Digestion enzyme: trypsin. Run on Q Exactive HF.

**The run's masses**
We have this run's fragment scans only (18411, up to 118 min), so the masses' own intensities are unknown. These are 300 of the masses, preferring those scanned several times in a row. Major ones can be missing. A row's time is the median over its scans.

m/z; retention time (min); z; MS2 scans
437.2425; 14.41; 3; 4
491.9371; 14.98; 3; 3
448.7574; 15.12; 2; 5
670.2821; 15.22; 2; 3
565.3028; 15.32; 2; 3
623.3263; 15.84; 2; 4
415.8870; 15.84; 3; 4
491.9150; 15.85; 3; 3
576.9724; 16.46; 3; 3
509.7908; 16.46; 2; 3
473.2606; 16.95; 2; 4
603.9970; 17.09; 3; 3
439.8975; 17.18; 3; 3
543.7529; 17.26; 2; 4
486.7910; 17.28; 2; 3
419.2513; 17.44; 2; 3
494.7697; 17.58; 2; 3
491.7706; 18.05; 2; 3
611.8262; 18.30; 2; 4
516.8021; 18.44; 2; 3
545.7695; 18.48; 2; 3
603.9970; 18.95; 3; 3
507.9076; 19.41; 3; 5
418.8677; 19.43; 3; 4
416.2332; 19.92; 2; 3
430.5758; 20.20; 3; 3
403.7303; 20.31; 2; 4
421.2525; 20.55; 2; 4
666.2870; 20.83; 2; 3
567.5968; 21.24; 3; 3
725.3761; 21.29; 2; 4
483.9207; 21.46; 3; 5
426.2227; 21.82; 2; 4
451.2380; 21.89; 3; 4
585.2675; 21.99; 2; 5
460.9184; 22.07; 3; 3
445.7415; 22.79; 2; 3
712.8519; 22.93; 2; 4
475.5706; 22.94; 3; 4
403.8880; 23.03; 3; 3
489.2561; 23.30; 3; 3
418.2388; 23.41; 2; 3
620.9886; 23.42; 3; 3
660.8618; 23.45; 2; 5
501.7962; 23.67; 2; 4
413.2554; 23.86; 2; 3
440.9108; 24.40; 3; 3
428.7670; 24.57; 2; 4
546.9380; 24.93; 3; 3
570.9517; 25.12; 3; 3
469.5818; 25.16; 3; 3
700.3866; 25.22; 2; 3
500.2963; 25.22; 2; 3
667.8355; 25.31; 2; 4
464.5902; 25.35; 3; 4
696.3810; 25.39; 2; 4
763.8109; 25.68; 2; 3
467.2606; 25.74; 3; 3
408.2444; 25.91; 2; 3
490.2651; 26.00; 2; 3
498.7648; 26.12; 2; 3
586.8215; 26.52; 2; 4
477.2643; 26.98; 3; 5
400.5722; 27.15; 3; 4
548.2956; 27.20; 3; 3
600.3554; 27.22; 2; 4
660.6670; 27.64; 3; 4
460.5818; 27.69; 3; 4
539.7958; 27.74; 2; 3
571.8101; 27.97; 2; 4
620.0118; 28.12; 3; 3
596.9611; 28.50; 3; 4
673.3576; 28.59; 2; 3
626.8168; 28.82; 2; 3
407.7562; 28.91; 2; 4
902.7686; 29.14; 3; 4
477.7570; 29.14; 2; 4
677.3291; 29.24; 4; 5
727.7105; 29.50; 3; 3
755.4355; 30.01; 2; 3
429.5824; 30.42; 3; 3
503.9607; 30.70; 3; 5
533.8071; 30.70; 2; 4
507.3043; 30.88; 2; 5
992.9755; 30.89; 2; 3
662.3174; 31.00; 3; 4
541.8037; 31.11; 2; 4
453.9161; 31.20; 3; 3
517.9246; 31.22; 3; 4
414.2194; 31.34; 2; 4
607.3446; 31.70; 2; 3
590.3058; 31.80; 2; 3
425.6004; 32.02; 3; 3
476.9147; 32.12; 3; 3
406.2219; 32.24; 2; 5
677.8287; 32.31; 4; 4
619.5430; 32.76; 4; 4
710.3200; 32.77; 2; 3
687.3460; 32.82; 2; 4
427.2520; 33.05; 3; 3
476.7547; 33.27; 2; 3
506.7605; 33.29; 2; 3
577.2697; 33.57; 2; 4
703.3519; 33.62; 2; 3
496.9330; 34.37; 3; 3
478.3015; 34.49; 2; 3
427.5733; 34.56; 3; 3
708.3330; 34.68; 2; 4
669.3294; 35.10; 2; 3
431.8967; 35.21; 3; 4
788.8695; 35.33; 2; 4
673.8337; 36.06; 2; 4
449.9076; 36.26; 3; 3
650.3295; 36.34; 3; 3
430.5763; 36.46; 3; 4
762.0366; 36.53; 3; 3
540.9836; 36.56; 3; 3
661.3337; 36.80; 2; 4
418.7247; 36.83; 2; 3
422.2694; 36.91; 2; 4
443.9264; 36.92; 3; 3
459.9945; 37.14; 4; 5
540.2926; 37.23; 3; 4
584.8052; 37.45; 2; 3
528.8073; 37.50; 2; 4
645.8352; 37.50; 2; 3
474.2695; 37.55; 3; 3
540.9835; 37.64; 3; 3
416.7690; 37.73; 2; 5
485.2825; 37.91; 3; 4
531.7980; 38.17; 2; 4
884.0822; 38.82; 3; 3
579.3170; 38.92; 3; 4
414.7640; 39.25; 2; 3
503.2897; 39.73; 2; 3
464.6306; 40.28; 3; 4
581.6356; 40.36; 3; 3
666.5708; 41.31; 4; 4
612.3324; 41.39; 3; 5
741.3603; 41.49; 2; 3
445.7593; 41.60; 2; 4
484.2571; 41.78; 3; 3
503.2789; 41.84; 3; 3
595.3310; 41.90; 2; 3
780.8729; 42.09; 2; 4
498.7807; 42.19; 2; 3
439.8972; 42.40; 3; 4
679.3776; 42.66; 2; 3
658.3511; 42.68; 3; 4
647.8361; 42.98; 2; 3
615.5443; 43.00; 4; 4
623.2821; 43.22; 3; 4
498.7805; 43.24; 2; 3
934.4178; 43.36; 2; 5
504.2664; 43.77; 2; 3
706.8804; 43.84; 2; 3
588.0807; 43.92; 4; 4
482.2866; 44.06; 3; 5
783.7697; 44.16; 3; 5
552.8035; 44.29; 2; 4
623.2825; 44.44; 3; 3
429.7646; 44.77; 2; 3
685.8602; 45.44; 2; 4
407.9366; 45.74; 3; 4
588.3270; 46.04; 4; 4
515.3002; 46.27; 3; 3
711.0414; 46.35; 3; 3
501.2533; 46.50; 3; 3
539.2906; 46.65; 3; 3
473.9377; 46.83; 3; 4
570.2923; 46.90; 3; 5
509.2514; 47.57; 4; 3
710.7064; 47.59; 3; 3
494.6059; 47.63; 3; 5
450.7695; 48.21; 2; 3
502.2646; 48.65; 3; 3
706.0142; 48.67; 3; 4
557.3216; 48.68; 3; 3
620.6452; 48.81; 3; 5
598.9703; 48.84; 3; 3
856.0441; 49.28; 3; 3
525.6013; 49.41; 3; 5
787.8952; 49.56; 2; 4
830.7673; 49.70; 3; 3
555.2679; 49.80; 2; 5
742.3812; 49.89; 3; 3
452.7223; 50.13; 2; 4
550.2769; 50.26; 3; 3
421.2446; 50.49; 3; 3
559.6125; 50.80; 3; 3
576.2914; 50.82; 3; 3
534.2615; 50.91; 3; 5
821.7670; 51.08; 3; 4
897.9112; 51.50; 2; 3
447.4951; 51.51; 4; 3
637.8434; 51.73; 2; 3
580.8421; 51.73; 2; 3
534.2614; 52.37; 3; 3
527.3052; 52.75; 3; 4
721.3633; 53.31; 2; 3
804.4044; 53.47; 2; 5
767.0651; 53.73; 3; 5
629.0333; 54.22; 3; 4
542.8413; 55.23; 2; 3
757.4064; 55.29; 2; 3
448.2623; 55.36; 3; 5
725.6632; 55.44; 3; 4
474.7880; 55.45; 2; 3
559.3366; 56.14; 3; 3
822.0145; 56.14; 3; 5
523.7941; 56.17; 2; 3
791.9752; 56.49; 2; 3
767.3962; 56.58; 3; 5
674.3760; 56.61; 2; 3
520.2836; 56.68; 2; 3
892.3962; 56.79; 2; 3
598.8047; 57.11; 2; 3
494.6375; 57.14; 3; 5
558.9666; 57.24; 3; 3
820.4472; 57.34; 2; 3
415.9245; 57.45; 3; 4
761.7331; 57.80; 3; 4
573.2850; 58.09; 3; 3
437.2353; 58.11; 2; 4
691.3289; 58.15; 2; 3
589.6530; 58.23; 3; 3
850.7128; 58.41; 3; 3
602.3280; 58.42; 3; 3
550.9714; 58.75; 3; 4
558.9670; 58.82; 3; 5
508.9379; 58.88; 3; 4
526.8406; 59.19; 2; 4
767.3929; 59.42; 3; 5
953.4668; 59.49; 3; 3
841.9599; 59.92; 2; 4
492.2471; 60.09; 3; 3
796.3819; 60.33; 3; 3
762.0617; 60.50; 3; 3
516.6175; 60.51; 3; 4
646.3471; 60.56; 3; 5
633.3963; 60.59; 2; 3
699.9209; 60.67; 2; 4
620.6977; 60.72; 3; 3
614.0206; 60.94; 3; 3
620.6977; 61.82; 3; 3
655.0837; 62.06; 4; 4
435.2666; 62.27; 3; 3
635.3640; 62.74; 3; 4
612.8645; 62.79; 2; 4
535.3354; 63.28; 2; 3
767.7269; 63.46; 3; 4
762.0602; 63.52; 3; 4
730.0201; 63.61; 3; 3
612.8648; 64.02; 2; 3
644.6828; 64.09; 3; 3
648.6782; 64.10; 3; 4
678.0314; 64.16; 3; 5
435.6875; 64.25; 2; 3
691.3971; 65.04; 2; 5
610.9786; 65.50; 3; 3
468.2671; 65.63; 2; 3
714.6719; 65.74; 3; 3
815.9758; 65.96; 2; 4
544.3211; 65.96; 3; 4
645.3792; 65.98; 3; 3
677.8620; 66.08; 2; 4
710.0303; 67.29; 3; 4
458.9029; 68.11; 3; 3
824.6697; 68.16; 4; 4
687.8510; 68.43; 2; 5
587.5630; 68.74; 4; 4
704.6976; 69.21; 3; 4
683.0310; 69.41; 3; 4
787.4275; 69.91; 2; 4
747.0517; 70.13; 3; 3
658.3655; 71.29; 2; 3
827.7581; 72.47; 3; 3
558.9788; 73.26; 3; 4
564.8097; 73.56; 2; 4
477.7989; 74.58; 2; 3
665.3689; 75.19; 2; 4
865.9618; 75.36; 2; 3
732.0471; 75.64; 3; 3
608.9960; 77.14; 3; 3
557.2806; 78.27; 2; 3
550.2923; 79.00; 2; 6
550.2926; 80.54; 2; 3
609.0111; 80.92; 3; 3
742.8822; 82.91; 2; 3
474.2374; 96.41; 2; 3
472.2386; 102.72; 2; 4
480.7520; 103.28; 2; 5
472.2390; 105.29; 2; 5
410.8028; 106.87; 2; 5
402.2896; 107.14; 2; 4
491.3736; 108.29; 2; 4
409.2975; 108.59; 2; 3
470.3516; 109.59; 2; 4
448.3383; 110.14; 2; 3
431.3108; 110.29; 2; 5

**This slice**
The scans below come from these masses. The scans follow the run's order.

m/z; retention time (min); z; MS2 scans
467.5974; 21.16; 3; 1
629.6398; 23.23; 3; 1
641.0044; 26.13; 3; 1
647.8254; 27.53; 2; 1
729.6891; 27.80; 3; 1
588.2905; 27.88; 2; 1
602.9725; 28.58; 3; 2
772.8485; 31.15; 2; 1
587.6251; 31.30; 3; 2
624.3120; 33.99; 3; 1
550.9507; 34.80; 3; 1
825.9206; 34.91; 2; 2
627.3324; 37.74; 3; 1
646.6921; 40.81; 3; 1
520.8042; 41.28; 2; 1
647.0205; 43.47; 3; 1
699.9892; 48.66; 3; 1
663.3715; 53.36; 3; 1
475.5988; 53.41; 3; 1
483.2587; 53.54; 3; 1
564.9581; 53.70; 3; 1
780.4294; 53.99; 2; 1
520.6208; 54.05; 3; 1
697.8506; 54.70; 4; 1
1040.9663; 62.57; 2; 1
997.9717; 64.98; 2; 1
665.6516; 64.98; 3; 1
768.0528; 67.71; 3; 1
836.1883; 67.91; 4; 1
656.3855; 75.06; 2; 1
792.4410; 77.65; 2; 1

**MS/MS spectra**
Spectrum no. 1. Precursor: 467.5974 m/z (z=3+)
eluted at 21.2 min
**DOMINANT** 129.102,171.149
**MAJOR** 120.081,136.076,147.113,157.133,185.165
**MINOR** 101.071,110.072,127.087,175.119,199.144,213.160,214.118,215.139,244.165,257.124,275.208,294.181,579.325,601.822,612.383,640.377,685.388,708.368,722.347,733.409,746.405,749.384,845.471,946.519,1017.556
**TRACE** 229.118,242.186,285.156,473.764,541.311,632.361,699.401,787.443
Candidate: VVNAANYGVPQIR
Reliability: long shot
Fragment annotation: 175.12 = y1 | 612.38 = y5 | 946.52 = y8 | 473.76 = y8^2 | 1017.56 = y9 | 601.82 = y11^2 | 199.14 = b2 | 171.15 = a2 | 257.12 = int NAA | 285.16 = int VNA | 101.07 = immonium Q | 136.08 = immonium Y

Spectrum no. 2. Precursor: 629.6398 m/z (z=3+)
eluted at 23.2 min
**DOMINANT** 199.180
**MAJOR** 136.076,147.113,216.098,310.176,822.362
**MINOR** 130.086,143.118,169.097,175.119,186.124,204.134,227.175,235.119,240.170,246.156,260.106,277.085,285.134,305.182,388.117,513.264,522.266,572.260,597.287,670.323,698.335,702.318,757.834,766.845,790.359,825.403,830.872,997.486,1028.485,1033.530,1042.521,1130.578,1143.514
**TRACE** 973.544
Candidate: LLQEM(ox)IDSDKTSAEYK
Reliability: near certain
Fragment annotation: 147.11 = y1 | 310.18 = y2 | 597.29 = y5 | 698.34 = y6 | 1028.49 = y9 | 1143.51 = y10 | 572.26 = y10^2 | 702.32 = y12^2 | 766.85 = y13^2 | 830.87 = y14^2 | 227.18 = b2 | 130.09 = y1-NH3 | 670.32 = y12-CH4SO^2 | 757.83 = y13-H2O^2 | 822.36 = y14-NH3^2 | 997.49 = b9-CH4SO | 199.18 = a2 | 277.09 = int EM(ox) | 136.08 = immonium Y

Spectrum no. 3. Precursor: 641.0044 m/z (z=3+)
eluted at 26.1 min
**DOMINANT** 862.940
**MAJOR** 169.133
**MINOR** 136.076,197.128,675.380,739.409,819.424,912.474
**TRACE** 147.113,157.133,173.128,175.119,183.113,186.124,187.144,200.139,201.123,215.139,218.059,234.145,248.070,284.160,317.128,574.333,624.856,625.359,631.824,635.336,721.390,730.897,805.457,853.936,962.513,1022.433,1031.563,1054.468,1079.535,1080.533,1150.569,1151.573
Candidate: PVSC(cam)QTTVSRPVTFVSR
Reliability: near certain
Fragment annotation: 175.12 = y1 | 805.46 = y7 | 574.33 = y10^2 | 624.86 = y11^2 | 675.38 = y12^2 | 739.41 = y13^2 | 819.42 = y14^2 | 862.94 = y15^2 | 912.47 = y16^2 | 197.13 = b2 | 284.16 = b3 | 1031.56 = y9-NH3 | 730.90 = y13-NH3^2 | 853.94 = y15-H2O^2 | 169.13 = a2 | 173.13 = int TV-CO | 183.11 = int TV-H2O | 201.12 = int TV | 248.07 = int SC(cam)

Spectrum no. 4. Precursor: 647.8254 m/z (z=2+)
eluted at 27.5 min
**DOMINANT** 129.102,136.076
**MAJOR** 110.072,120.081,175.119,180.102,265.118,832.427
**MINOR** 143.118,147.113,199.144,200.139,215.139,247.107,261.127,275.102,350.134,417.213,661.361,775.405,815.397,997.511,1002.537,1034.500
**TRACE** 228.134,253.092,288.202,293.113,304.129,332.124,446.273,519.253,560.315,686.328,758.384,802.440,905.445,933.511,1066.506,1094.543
Candidate: EYGLGNTNSALR
Reliability: near certain
Fragment annotation: 175.12 = y1 | 288.20 = y2 | 446.27 = y4 | 560.32 = y5 | 661.36 = y6 | 775.41 = y7 | 832.43 = y8 | 1002.54 = y10 | 293.11 = b2 | 350.13 = b3 | 758.38 = y7-NH3 | 815.40 = y8-NH3 | 275.10 = b2-H2O | 332.12 = b3-H2O | 265.12 = a2 | 228.13 = int GLG | 136.08 = immonium Y

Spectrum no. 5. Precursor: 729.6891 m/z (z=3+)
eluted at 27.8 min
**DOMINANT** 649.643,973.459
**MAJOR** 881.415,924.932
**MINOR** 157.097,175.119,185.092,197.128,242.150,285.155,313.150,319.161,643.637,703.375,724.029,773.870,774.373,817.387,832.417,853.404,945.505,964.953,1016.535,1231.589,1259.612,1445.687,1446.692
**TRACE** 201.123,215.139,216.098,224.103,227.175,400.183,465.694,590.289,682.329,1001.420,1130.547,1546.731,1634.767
Candidate: AAVPSGASTGENEALELRDGDK
Reliability: near certain
Fragment annotation: 319.16 = y3 | 590.29 = y5 | 703.38 = y6 | 832.42 = y7 | 945.51 = y8 | 1016.54 = y9 | 1259.61 = y11 | 1445.69 = y13 | 1546.73 = y14 | 773.87 = y14^2 | 817.39 = y15^2 | 881.42 = y17^2 | 924.93 = y18^2 | 973.46 = y19^2 | 682.33 = y20^3 | 242.15 = b3 | 964.95 = y19-NH3^2 | 157.10 = int PS-CO | 185.09 = int PS | 197.13 = int VP | 216.10 = int SGA | 313.15 = int PSGA | 400.18 = int PSGAS | 774.37 = y14^2 13C | 1446.69 = y13 13C

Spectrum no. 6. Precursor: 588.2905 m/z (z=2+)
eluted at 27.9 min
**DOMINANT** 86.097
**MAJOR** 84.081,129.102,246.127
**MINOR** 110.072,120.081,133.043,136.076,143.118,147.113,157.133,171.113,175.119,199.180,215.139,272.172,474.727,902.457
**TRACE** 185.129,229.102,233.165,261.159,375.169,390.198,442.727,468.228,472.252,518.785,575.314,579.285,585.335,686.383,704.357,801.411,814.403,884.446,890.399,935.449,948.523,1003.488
Candidate: C(cam)LTDTIAEPR
Reliability: near certain
Fragment annotation: 175.12 = y1 | 272.17 = y2 | 472.25 = y4 | 585.34 = y5 | 686.38 = y6 | 801.41 = y7 | 902.46 = y8 | 375.17 = b3 | 884.45 = y8-H2O | 442.73 = y8-H2O^2 | 133.04 = a1 | 246.13 = a2 | 579.29 = precursor-H2O^2 | 157.13 = int IA-CO | 185.13 = int IA | 215.14 = int LT | 86.10 = immonium L/I

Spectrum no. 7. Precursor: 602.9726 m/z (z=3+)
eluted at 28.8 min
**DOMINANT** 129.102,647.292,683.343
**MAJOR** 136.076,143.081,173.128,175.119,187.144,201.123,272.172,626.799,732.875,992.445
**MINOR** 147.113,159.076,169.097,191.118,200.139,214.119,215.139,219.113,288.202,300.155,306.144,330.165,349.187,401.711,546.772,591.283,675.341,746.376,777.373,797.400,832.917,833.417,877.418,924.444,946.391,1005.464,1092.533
Candidate: AKEWLSPAFDEETRK
Reliability: very likely
Fragment annotation: 147.11 = y1 | 777.37 = y6 | 924.44 = y7 | 1092.53 = y9 | 546.77 = y9^2 | 200.14 = b2 | 129.10 = y1-H2O | 349.19 = b6-H2O^2

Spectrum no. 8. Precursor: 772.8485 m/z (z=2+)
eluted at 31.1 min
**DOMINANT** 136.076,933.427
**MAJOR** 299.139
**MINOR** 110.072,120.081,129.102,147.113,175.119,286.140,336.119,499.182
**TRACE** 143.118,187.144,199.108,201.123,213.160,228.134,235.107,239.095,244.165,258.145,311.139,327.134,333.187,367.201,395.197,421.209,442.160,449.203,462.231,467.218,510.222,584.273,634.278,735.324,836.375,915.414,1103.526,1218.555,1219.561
Candidate: YYDGLPTTGDETGR
Reliability: near certain
Fragment annotation: 175.12 = y1 | 333.19 = y3 | 462.23 = y4 | 634.28 = y6 | 735.32 = y7 | 836.38 = y8 | 933.43 = y9 | 467.22 = y9^2 | 1103.53 = y11 | 1218.56 = y12 | 327.13 = b2 | 442.16 = b3 | 499.18 = b4 | 915.41 = y9-H2O | 299.14 = a2 | 199.11 = int PT | 286.14 = int DGL | 336.12 = int YDG | 449.20 = int YDGL | 136.08 = immonium Y | 1219.56 = y12 13C

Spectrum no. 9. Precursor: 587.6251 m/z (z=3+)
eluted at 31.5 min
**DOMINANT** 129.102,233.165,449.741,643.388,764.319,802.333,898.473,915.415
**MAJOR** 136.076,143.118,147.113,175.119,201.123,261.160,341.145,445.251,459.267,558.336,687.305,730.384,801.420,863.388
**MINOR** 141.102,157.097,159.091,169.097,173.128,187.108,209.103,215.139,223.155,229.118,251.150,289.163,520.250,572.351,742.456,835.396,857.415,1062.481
Candidate: HIGPDEDVPAGDIGVGGR
Reliability: near certain
Fragment annotation: 175.12 = y1 | 289.16 = y3 | 445.25 = y5 | 558.34 = y6 | 730.38 = y8 | 801.42 = y9 | 898.47 = y10 | 449.74 = y10^2 | 251.15 = b2 | 520.25 = b5 | 764.32 = b7 | 863.39 = b8 | 223.16 = a2 | 835.40 = a8 | 341.15 = int PAGD

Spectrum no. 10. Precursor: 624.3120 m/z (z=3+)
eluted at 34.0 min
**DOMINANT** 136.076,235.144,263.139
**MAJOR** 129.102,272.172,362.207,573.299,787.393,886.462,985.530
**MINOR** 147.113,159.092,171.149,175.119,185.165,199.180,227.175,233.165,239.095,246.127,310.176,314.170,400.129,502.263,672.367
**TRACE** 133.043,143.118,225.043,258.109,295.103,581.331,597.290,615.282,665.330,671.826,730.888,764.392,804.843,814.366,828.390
Against scan 2, this peptide measures about 15.98 Da lighter. Shared peaks include scan 2's b2, y1, y2 and y5.
Candidate: LLQEMIDSDKTSAEYK
Reliability: very likely
Fragment annotation: 147.11 = y1 | 310.18 = y2 | 597.29 = y5 | 227.18 = b2 | 129.10 = y1-H2O | 814.37 = y14-NH3^2 | 199.18 = a2 | 136.08 = immonium Y
Probable co-eluting peptide: VYVVDVATEPR [z=2] - 175.12 = y1 | 263.14 = b2 | 272.17 = y2 | 362.21 = b3 | 502.26 = y4 | 573.30 = y5 | 672.37 = y6 | 787.39 = y7 | 886.46 = y8 | 985.53 = y9

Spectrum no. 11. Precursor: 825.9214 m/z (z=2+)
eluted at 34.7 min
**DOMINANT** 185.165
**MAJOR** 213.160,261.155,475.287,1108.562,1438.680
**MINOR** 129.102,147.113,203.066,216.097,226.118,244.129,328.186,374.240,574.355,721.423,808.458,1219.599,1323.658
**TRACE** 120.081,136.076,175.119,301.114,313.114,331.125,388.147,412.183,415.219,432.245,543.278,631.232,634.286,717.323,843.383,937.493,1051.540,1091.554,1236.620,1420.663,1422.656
Candidate: LVDSQGNESFVTINK
Reliability: near certain
Fragment annotation: 147.11 = y1 | 261.16 = y2 | 374.24 = y3 | 475.29 = y4 | 574.36 = y5 | 721.42 = y6 | 808.46 = y7 | 937.49 = y8 | 1051.54 = y9 | 1108.56 = y10 | 1236.62 = y11 | 1323.66 = y12 | 1438.68 = y13 | 213.16 = b2 | 328.19 = b3 | 415.22 = b4 | 543.28 = b5 | 843.38 = b8 | 129.10 = y1-H2O | 244.13 = y2-NH3 | 1219.60 = y11-NH3 | 1420.66 = y13-H2O | 185.17 = a2 | 203.07 = int DS | 216.10 = int SQ | 301.11 = int GNE | 313.11 = int DSQ-H2O | 331.13 = int DSQ | 388.15 = int DSQG | 120.08 = immonium F

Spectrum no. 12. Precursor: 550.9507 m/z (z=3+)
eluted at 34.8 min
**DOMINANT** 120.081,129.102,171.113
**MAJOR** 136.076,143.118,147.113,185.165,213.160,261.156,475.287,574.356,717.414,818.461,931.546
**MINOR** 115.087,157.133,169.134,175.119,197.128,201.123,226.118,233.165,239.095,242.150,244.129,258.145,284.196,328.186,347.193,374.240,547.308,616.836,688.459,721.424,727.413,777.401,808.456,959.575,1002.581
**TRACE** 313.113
The same neutral mass as scan 11, in a different charge state and at about the same time. Shared peaks include scan 11's b3, y1, y2, y3, y4, y5, y6 and y7.
Candidate: LVDSQGNESFVTINK
Reliability: near certain
Fragment annotation: 147.11 = y1 | 261.16 = y2 | 374.24 = y3 | 475.29 = y4 | 574.36 = y5 | 721.42 = y6 | 808.46 = y7 | 213.16 = b2 | 328.19 = b3 | 129.10 = y1-H2O | 244.13 = y2-NH3 | 185.17 = a2 | 120.08 = immonium F

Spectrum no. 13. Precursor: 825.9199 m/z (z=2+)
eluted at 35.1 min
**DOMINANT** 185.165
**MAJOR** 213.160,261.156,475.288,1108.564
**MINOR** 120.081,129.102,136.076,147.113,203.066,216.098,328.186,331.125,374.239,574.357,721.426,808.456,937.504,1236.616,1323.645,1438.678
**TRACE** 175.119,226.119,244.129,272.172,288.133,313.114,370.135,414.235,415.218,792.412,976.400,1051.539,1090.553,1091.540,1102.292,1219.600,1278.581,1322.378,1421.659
Same precursor as scan 11 and at about the same time. Shared peaks include that scan's y6, y7, y8, y9, y10, y11, y12 and y13.
Candidate: LVDSQGNESFVTINK
Reliability: near certain
Fragment annotation: 147.11 = y1 | 261.16 = y2 | 374.24 = y3 | 475.29 = y4 | 574.36 = y5 | 721.43 = y6 | 808.46 = y7 | 937.50 = y8 | 1051.54 = y9 | 1108.56 = y10 | 1236.62 = y11 | 1323.65 = y12 | 1438.68 = y13 | 213.16 = b2 | 328.19 = b3 | 415.22 = b4 | 129.10 = y1-H2O | 244.13 = y2-NH3 | 1090.55 = y10-H2O | 1091.54 = y10-NH3 | 1219.60 = y11-NH3 | 1421.66 = y13-NH3 | 185.17 = a2 | 203.07 = int DS | 216.10 = int SQ | 313.11 = int DSQ-H2O | 331.13 = int DSQ | 120.08 = immonium F

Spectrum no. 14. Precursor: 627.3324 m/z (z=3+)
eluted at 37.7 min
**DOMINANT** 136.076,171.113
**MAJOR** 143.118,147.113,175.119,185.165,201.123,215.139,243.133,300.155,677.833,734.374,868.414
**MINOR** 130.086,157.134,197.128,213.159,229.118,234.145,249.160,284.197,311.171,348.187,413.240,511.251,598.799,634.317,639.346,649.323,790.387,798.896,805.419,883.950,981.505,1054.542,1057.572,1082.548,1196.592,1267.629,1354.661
Candidate: IGLELSANTLNDKYNSK
Reliability: near certain
Fragment annotation: 147.11 = y1 | 234.15 = y2 | 348.19 = y3 | 511.25 = y4 | 639.35 = y5 | 868.41 = y7 | 981.51 = y8 | 1082.55 = y9 | 1196.59 = y10 | 598.80 = y10^2 | 1267.63 = y11 | 634.32 = y11^2 | 1354.66 = y12 | 677.83 = y12^2 | 734.37 = y13^2 | 798.90 = y14^2 | 883.95 = y16^2 | 171.11 = b2 | 284.20 = b3 | 413.24 = b4 | 130.09 = y1-NH3 | 311.17 = y5-H2O^2 | 790.39 = y14-NH3^2 | 143.12 = a2 | 197.13 = int TL-H2O | 201.12 = int LS | 215.14 = int TL | 243.13 = int LE | 300.16 = int GLE | 136.08 = immonium Y

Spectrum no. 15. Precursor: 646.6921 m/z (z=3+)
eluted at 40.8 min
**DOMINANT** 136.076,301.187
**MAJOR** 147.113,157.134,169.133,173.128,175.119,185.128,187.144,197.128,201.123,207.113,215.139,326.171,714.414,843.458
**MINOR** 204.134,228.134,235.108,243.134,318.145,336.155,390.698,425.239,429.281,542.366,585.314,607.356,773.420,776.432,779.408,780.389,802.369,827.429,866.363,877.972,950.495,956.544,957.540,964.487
Candidate: ALPVEVTNGTLEGDIKPGK
Reliability: likely
Other candidates: ALPVEVTNGTLEGDLKPGK (long shot)
Fragment annotation for the first candidate: 147.11 = y1 | 204.13 = y2 | 301.19 = y3 | 429.28 = y4 | 542.37 = y5 | 714.41 = y7 | 843.46 = y8 | 956.54 = y9 | 779.41 = y15^2 | 585.31 = y17^3 | 185.13 = b2 | 157.13 = a2 | 326.17 = int PVE | 425.24 = int PVEV

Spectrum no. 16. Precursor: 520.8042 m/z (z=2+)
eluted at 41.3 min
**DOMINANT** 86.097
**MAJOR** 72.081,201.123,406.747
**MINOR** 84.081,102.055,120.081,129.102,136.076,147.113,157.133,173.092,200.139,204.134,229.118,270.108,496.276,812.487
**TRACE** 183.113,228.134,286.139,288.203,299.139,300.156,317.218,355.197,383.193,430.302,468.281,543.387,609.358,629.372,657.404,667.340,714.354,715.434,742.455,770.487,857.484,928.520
Candidate: VEPGDILIGK
Reliability: near certain
Fragment annotation: 147.11 = y1 | 204.13 = y2 | 317.22 = y3 | 430.30 = y4 | 543.39 = y5 | 715.43 = y7 | 812.49 = y8 | 406.75 = y8^2 | 229.12 = b2 | 383.19 = b4 | 129.10 = y1-H2O | 201.12 = a2 | 355.20 = a4 | 270.11 = int PGD | 286.14 = int GDI | 496.28 = int PGDIL | 609.36 = int PGDILI | 72.08 = immonium V | 84.08 = immonium K-NH3 | 86.10 = immonium L/I | 102.06 = immonium E

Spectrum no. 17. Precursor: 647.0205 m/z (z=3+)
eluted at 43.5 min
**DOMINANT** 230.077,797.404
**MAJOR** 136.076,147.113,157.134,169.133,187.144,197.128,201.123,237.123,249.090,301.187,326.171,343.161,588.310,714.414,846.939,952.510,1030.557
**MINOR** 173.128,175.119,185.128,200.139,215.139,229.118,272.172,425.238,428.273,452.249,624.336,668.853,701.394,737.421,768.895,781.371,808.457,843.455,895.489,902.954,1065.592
Candidate: ALPVEVTN(deam)GTLEGDIKPGK
Reliability: toss-up
Other candidates: ALPVEVTN(deam)GTLEGDLKPGK (long shot)
Fragment annotation for the first candidate: 147.11 = y1 | 301.19 = y3 | 714.41 = y7 | 843.46 = y8 | 185.13 = b2 | 157.13 = a2

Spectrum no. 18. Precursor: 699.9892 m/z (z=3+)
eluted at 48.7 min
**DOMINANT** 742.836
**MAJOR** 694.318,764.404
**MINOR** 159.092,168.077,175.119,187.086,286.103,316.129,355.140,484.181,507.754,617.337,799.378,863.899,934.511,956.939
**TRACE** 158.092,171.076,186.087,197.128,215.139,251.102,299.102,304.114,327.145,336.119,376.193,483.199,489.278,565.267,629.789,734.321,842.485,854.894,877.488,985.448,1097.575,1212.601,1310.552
Candidate: QGWEIPEEDRDYYLER
Reliability: near certain
Fragment annotation: 175.12 = y1 | 507.75 = y7^2 | 565.27 = y8^2 | 629.79 = y9^2 | 742.84 = y11^2 | 799.38 = y12^2 | 863.90 = y13^2 | 956.94 = y14^2 | 985.45 = y15^2 | 186.09 = b2 | 734.32 = y11-NH3^2 | 854.89 = y13-H2O^2 | 168.08 = b2-H2O | 355.14 = b3-NH3 | 483.20 = b4-H2O | 484.18 = b4-NH3 | 158.09 = a2 | 316.13 = int WE | 159.09 = immonium W
Probable co-eluting peptide: STDYGIFQINSR [z=2] - 304.11 = b3 | 376.19 = y3 | 489.28 = y4 | 617.34 = y5 | 764.40 = y6 | 877.49 = y7 | 934.51 = y8 | 1097.58 = y9 | 1212.60 = y10

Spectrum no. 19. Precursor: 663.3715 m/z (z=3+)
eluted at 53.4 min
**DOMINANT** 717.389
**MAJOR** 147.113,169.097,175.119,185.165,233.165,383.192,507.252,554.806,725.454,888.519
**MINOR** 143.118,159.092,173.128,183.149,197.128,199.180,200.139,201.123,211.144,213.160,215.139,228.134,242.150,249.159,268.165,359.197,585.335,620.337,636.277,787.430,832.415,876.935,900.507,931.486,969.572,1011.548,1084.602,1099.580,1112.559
Candidate: KIAELGIYPAVDPLGSTSR at M+1
Reliability: very likely
Fragment annotation: 175.12 = y1 | 507.25 = y5 | 620.34 = y6 | 717.39 = y7 | 359.20 = y7^2 | 832.42 = y8 | 931.49 = y9 | 1099.58 = y11 | 725.45 = b7 | 888.52 = b8 | 268.17 = int PAV | 383.19 = int PAVD

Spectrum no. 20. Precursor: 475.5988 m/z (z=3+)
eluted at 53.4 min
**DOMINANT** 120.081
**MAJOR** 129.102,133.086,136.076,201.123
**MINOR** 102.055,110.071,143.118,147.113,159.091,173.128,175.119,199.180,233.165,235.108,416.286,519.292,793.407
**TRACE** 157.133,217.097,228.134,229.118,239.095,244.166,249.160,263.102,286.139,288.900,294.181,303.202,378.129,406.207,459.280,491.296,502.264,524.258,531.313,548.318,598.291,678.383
Candidate: KYNLIDFDLGVK
Reliability: near certain
Fragment annotation: 147.11 = y1 | 303.20 = y3 | 416.29 = y4 | 531.31 = y5 | 678.38 = y6 | 793.41 = y7 | 406.21 = b3 | 519.29 = b4 | 129.10 = y1-H2O | 502.26 = b4-NH3 | 491.30 = a4 | 201.12 = int ID-CO | 228.13 = int NL | 229.12 = int ID | 235.11 = int DF-CO | 263.10 = int DF | 286.14 = int DLG | 378.13 = int DFD | 120.08 = immonium F | 136.08 = immonium Y

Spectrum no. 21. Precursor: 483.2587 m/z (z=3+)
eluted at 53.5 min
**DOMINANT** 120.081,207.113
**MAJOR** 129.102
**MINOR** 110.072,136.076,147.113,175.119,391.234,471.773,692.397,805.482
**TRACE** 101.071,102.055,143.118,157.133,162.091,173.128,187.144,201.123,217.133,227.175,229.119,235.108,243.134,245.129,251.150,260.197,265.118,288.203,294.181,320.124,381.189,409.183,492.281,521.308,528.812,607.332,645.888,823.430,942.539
Candidate: SFGDVHLSITPFK
Reliability: near certain
Fragment annotation: 147.11 = y1 | 294.18 = y2 | 391.23 = y3 | 492.28 = y4 | 692.40 = y6 | 805.48 = y7 | 942.54 = y8 | 471.77 = y8^2 | 521.31 = y9^2 | 607.33 = y11^2 | 235.11 = b2 | 129.10 = y1-H2O | 207.11 = a2 | 173.13 = int LS-CO | 201.12 = int LS | 217.13 = int PF-CO | 245.13 = int PF | 251.15 = int HL | 320.12 = int FGD | 409.18 = int GDVH | 110.07 = immonium H | 120.08 = immonium F

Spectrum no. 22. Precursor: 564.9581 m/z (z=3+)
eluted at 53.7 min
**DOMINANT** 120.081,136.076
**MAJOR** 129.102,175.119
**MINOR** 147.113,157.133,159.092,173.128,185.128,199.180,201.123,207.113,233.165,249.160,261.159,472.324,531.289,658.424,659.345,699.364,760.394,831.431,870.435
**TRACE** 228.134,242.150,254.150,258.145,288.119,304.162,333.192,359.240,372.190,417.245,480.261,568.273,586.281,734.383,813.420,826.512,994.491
Candidate: QGITDALYATQNLER
Reliability: near certain
Fragment annotation: 175.12 = y1 | 304.16 = y2 | 417.25 = y3 | 531.29 = y4 | 659.35 = y5 | 760.39 = y6 | 831.43 = y7 | 994.49 = y8 | 586.28 = b6 | 699.36 = b7 | 372.19 = y6-NH3^2 | 813.42 = y7-H2O | 568.27 = b6-H2O | 157.13 = int AL-CO | 185.13 = int AL | 228.13 = int NL | 288.12 = int TDA | 136.08 = immonium Y

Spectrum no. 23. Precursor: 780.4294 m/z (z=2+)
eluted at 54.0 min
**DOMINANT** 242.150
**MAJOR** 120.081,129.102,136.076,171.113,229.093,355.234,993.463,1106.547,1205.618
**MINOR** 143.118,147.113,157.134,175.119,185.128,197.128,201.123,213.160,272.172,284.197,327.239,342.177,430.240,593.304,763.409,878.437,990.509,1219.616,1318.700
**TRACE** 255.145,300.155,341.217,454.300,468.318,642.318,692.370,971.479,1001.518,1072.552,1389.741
Candidate: AVAIVLDDAVYSAPR
Reliability: near certain
Fragment annotation: 175.12 = y1 | 272.17 = y2 | 430.24 = y4 | 593.30 = y5 | 692.37 = y6 | 763.41 = y7 | 878.44 = y8 | 993.46 = y9 | 1106.55 = y10 | 1205.62 = y11 | 1318.70 = y12 | 1389.74 = y13 | 171.11 = b2 | 242.15 = b3 | 355.23 = b4 | 454.30 = b5 | 255.15 = y2-NH3 | 143.12 = a2 | 327.24 = a4 | 157.13 = int AI-CO | 185.13 = int AI | 213.16 = int IV | 284.20 = int VAI | 136.08 = immonium Y

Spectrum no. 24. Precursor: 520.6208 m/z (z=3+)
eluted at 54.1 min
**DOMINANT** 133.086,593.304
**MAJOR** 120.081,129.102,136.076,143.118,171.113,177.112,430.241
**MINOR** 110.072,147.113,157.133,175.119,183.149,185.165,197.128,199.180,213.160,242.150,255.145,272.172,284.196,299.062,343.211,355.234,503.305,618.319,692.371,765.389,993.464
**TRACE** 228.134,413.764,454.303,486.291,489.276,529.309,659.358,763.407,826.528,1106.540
Same neutral mass as scan 23, at another charge and at about the same time. The peaks in common include scan 23's y1, y2, y4, y5, y6, y7, y9 and y10.
Candidate: AVAIVLDDAVYSAPR
Reliability: near certain
Fragment annotation: 175.12 = y1 | 272.17 = y2 | 343.21 = y3 | 430.24 = y4 | 593.30 = y5 | 692.37 = y6 | 763.41 = y7 | 993.46 = y9 | 1106.54 = y10 | 171.11 = b2 | 242.15 = b3 | 355.23 = b4 | 454.30 = b5 | 255.15 = y2-NH3 | 143.12 = a2 | 185.17 = int IV-CO | 213.16 = int IV | 284.20 = int VAI | 136.08 = immonium Y

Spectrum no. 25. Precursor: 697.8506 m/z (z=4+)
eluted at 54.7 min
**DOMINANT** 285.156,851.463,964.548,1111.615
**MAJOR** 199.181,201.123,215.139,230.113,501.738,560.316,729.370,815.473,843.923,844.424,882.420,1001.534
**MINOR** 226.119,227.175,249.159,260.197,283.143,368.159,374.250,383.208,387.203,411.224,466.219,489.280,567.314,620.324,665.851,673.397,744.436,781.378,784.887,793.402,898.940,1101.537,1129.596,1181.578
Candidate: C(cam)QNSKLEAAVTQAEQQGEAALADAKR at M+1
Reliability: near certain
Fragment annotation: 374.25 = y3 | 489.28 = y4 | 560.32 = y5 | 673.40 = y6 | 744.44 = y7 | 815.47 = y8 | 1001.53 = y10 | 1129.60 = y11 | 729.37 = y14^2 | 793.40 = y15^2 | 843.92 = y16^2 | 466.22 = b8^2 | 501.74 = b9^2 | 1101.54 = b10 | 620.32 = y12-H2O^2 | 784.89 = y15-NH3^2 | 844.42 = y16^2 13C

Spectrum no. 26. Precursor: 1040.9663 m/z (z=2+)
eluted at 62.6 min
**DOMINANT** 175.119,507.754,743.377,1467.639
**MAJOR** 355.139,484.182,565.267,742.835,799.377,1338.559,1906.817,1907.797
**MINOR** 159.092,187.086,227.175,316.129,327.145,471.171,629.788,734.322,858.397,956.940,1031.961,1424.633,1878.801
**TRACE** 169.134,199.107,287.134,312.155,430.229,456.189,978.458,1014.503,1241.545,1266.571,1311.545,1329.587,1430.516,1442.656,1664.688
Against scan 18, this peptide measures about 17.03 Da lighter. Shared peaks include that scan's y1, y8^2, y9^2, y11^2, y12^2 and y14^2.
Candidate: (pyro)-QGWEIPEEDRDYYLER
Reliability: near certain
Fragment annotation: 175.12 = y1 | 743.38 = y5 | 858.40 = y6 | 1014.50 = y7 | 565.27 = y8^2 | 629.79 = y9^2 | 742.84 = y11^2 | 799.38 = y12^2 | 956.94 = y14^2 | 355.14 = b3 | 484.18 = b4 | 1338.56 = b11 | 1664.69 = b13 | 1906.82 = b15 | 287.13 = y2-NH3 | 1241.55 = y9-NH3 | 1467.64 = y11-NH3 | 734.32 = y11-NH3^2 | 327.15 = a3 | 456.19 = a4 | 1031.96 = precursor-H2O^2 | 316.13 = int WE | 471.17 = int PEED | 159.09 = immonium W

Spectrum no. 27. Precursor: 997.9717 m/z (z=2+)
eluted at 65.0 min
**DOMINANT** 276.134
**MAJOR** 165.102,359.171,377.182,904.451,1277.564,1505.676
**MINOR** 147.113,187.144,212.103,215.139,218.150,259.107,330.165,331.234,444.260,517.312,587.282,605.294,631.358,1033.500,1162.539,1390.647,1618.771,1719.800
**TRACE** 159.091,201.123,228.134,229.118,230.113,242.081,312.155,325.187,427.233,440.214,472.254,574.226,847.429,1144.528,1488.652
Candidate: FQTIDLDEEGTDNWLAK
Reliability: near certain
Fragment annotation: 147.11 = y1 | 218.15 = y2 | 331.23 = y3 | 517.31 = y4 | 631.36 = y5 | 847.43 = y7 | 904.45 = y8 | 1033.50 = y9 | 1162.54 = y10 | 1277.56 = y11 | 1390.65 = y12 | 1505.68 = y13 | 1618.77 = y14 | 1719.80 = y15 | 276.13 = b2 | 377.18 = b3 | 605.29 = b5 | 201.12 = y2-NH3 | 1144.53 = y10-H2O | 1488.65 = y13-NH3 | 259.11 = b2-NH3 | 359.17 = b3-H2O | 472.25 = b4-H2O | 587.28 = b5-H2O | 187.14 = int TI-CO | 212.10 = int QT-H2O | 215.14 = int TI | 229.12 = int ID | 230.11 = int QT | 312.16 = int TID-H2O | 330.17 = int TID | 159.09 = immonium W

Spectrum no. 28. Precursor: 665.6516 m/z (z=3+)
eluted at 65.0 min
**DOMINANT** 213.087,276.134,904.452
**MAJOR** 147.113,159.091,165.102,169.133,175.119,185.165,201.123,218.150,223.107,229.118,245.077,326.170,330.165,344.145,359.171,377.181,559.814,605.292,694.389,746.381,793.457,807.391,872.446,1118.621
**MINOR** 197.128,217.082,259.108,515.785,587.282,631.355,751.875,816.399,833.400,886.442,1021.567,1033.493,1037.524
Same neutral mass as scan 27, in a different charge state and at about the same time. Recurring here: that scan's b2, b3, b5, y1, y2, y5, y8 and y9.
Candidate: FQTIDLDEEGTDNWLAK
Reliability: near certain
Fragment annotation: 147.11 = y1 | 218.15 = y2 | 631.36 = y5 | 746.38 = y6 | 904.45 = y8 | 1033.49 = y9 | 276.13 = b2 | 377.18 = b3 | 605.29 = b5 | 833.40 = b7 | 201.12 = y2-NH3 | 886.44 = y8-H2O | 259.11 = b2-NH3 | 359.17 = b3-H2O | 587.28 = b5-H2O | 217.08 = int TD | 229.12 = int ID | 245.08 = int DE | 330.17 = int TID | 344.15 = int DLD | 159.09 = immonium W

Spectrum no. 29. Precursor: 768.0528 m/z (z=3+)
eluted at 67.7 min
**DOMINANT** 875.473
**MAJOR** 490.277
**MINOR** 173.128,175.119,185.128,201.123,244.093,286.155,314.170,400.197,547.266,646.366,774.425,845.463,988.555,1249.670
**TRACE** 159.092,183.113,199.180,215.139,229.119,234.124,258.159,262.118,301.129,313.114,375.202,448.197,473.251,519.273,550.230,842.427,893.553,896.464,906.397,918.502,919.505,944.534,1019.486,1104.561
Candidate: LAEVSNDIIDQC(cam)VAQGVPFAR
Reliability: near certain
Fragment annotation: 175.12 = y1 | 490.28 = y4 | 646.37 = y6 | 774.43 = y7 | 845.46 = y8 | 944.53 = y9 | 1104.56 = y10 | 185.13 = b2 | 314.17 = b3 | 842.43 = b8 | 473.25 = y4-NH3

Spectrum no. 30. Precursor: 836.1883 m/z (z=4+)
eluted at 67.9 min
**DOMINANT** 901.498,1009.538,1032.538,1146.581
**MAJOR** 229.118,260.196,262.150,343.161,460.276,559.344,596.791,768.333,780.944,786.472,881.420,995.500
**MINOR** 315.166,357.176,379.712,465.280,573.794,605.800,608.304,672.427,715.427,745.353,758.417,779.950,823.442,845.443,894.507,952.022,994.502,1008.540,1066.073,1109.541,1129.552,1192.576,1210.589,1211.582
Candidate: unidentified

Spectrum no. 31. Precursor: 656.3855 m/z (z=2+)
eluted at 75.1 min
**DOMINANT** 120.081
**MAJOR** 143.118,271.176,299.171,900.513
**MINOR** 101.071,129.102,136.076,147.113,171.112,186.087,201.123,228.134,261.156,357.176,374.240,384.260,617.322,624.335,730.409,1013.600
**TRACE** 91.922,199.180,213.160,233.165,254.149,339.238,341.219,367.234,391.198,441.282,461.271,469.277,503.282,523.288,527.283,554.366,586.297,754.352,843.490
Candidate: AGGILGILNELNK
Reliability: near certain
Fragment annotation: 147.11 = y1 | 261.16 = y2 | 374.24 = y3 | 503.28 = y4 | 617.32 = y5 | 730.41 = y6 | 843.49 = y7 | 900.51 = y8 | 1013.60 = y9 | 186.09 = b3 | 299.17 = b4 | 469.28 = b6 | 129.10 = y1-H2O | 101.07 = a2 | 271.18 = a4 | 441.28 = a6 | 228.13 = int GGI | 341.22 = int ILN | 357.18 = int LNE

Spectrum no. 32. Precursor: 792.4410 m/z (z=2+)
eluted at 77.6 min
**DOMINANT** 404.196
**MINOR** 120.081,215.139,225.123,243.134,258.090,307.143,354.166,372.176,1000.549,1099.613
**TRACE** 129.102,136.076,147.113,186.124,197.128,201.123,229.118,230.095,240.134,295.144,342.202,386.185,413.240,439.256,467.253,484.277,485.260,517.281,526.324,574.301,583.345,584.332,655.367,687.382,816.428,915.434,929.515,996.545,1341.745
Candidate: no peptide assigned

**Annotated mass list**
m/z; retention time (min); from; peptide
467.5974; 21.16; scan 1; VVNAANYGVPQIR (only a guess)
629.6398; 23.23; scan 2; LLQEM(ox)IDSDKTSAEYK
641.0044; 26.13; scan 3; PVSC(cam)QTTVSRPVTFVSR
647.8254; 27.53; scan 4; EYGLGNTNSALR
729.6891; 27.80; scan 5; AAVPSGASTGENEALELRDGDK
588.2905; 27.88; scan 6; C(cam)LTDTIAEPR
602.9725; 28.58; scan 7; AKEWLSPAFDEETRK
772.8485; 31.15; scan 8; YYDGLPTTGDETGR
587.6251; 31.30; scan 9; HIGPDEDVPAGDIGVGGR
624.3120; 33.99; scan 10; LLQEMIDSDKTSAEYK
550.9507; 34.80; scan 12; LVDSQGNESFVTINK
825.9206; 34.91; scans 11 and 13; LVDSQGNESFVTINK
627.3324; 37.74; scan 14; IGLELSANTLNDKYNSK
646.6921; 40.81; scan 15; ALPVEVTNGTLEGDIKPGK (I or L uncertain)
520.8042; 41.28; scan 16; VEPGDILIGK
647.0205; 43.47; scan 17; ALPVEVTN(deam)GTLEGDIKPGK (only a guess)
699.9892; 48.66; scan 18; QGWEIPEEDRDYYLER
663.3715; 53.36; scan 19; KIAELGIYPAVDPLGSTSR at M+1
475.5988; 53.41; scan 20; KYNLIDFDLGVK
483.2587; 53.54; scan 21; SFGDVHLSITPFK
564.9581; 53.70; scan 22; QGITDALYATQNLER
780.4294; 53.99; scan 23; AVAIVLDDAVYSAPR
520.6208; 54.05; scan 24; AVAIVLDDAVYSAPR
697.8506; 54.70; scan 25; C(cam)QNSKLEAAVTQAEQQGEAALADAKR at M+1
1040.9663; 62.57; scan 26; (pyro)-QGWEIPEEDRDYYLER
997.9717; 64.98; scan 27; FQTIDLDEEGTDNWLAK
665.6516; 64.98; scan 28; FQTIDLDEEGTDNWLAK
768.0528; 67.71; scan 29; LAEVSNDIIDQC(cam)VAQGVPFAR
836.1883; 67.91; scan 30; no label
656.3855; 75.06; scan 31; AGGILGILNELNK
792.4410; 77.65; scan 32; no label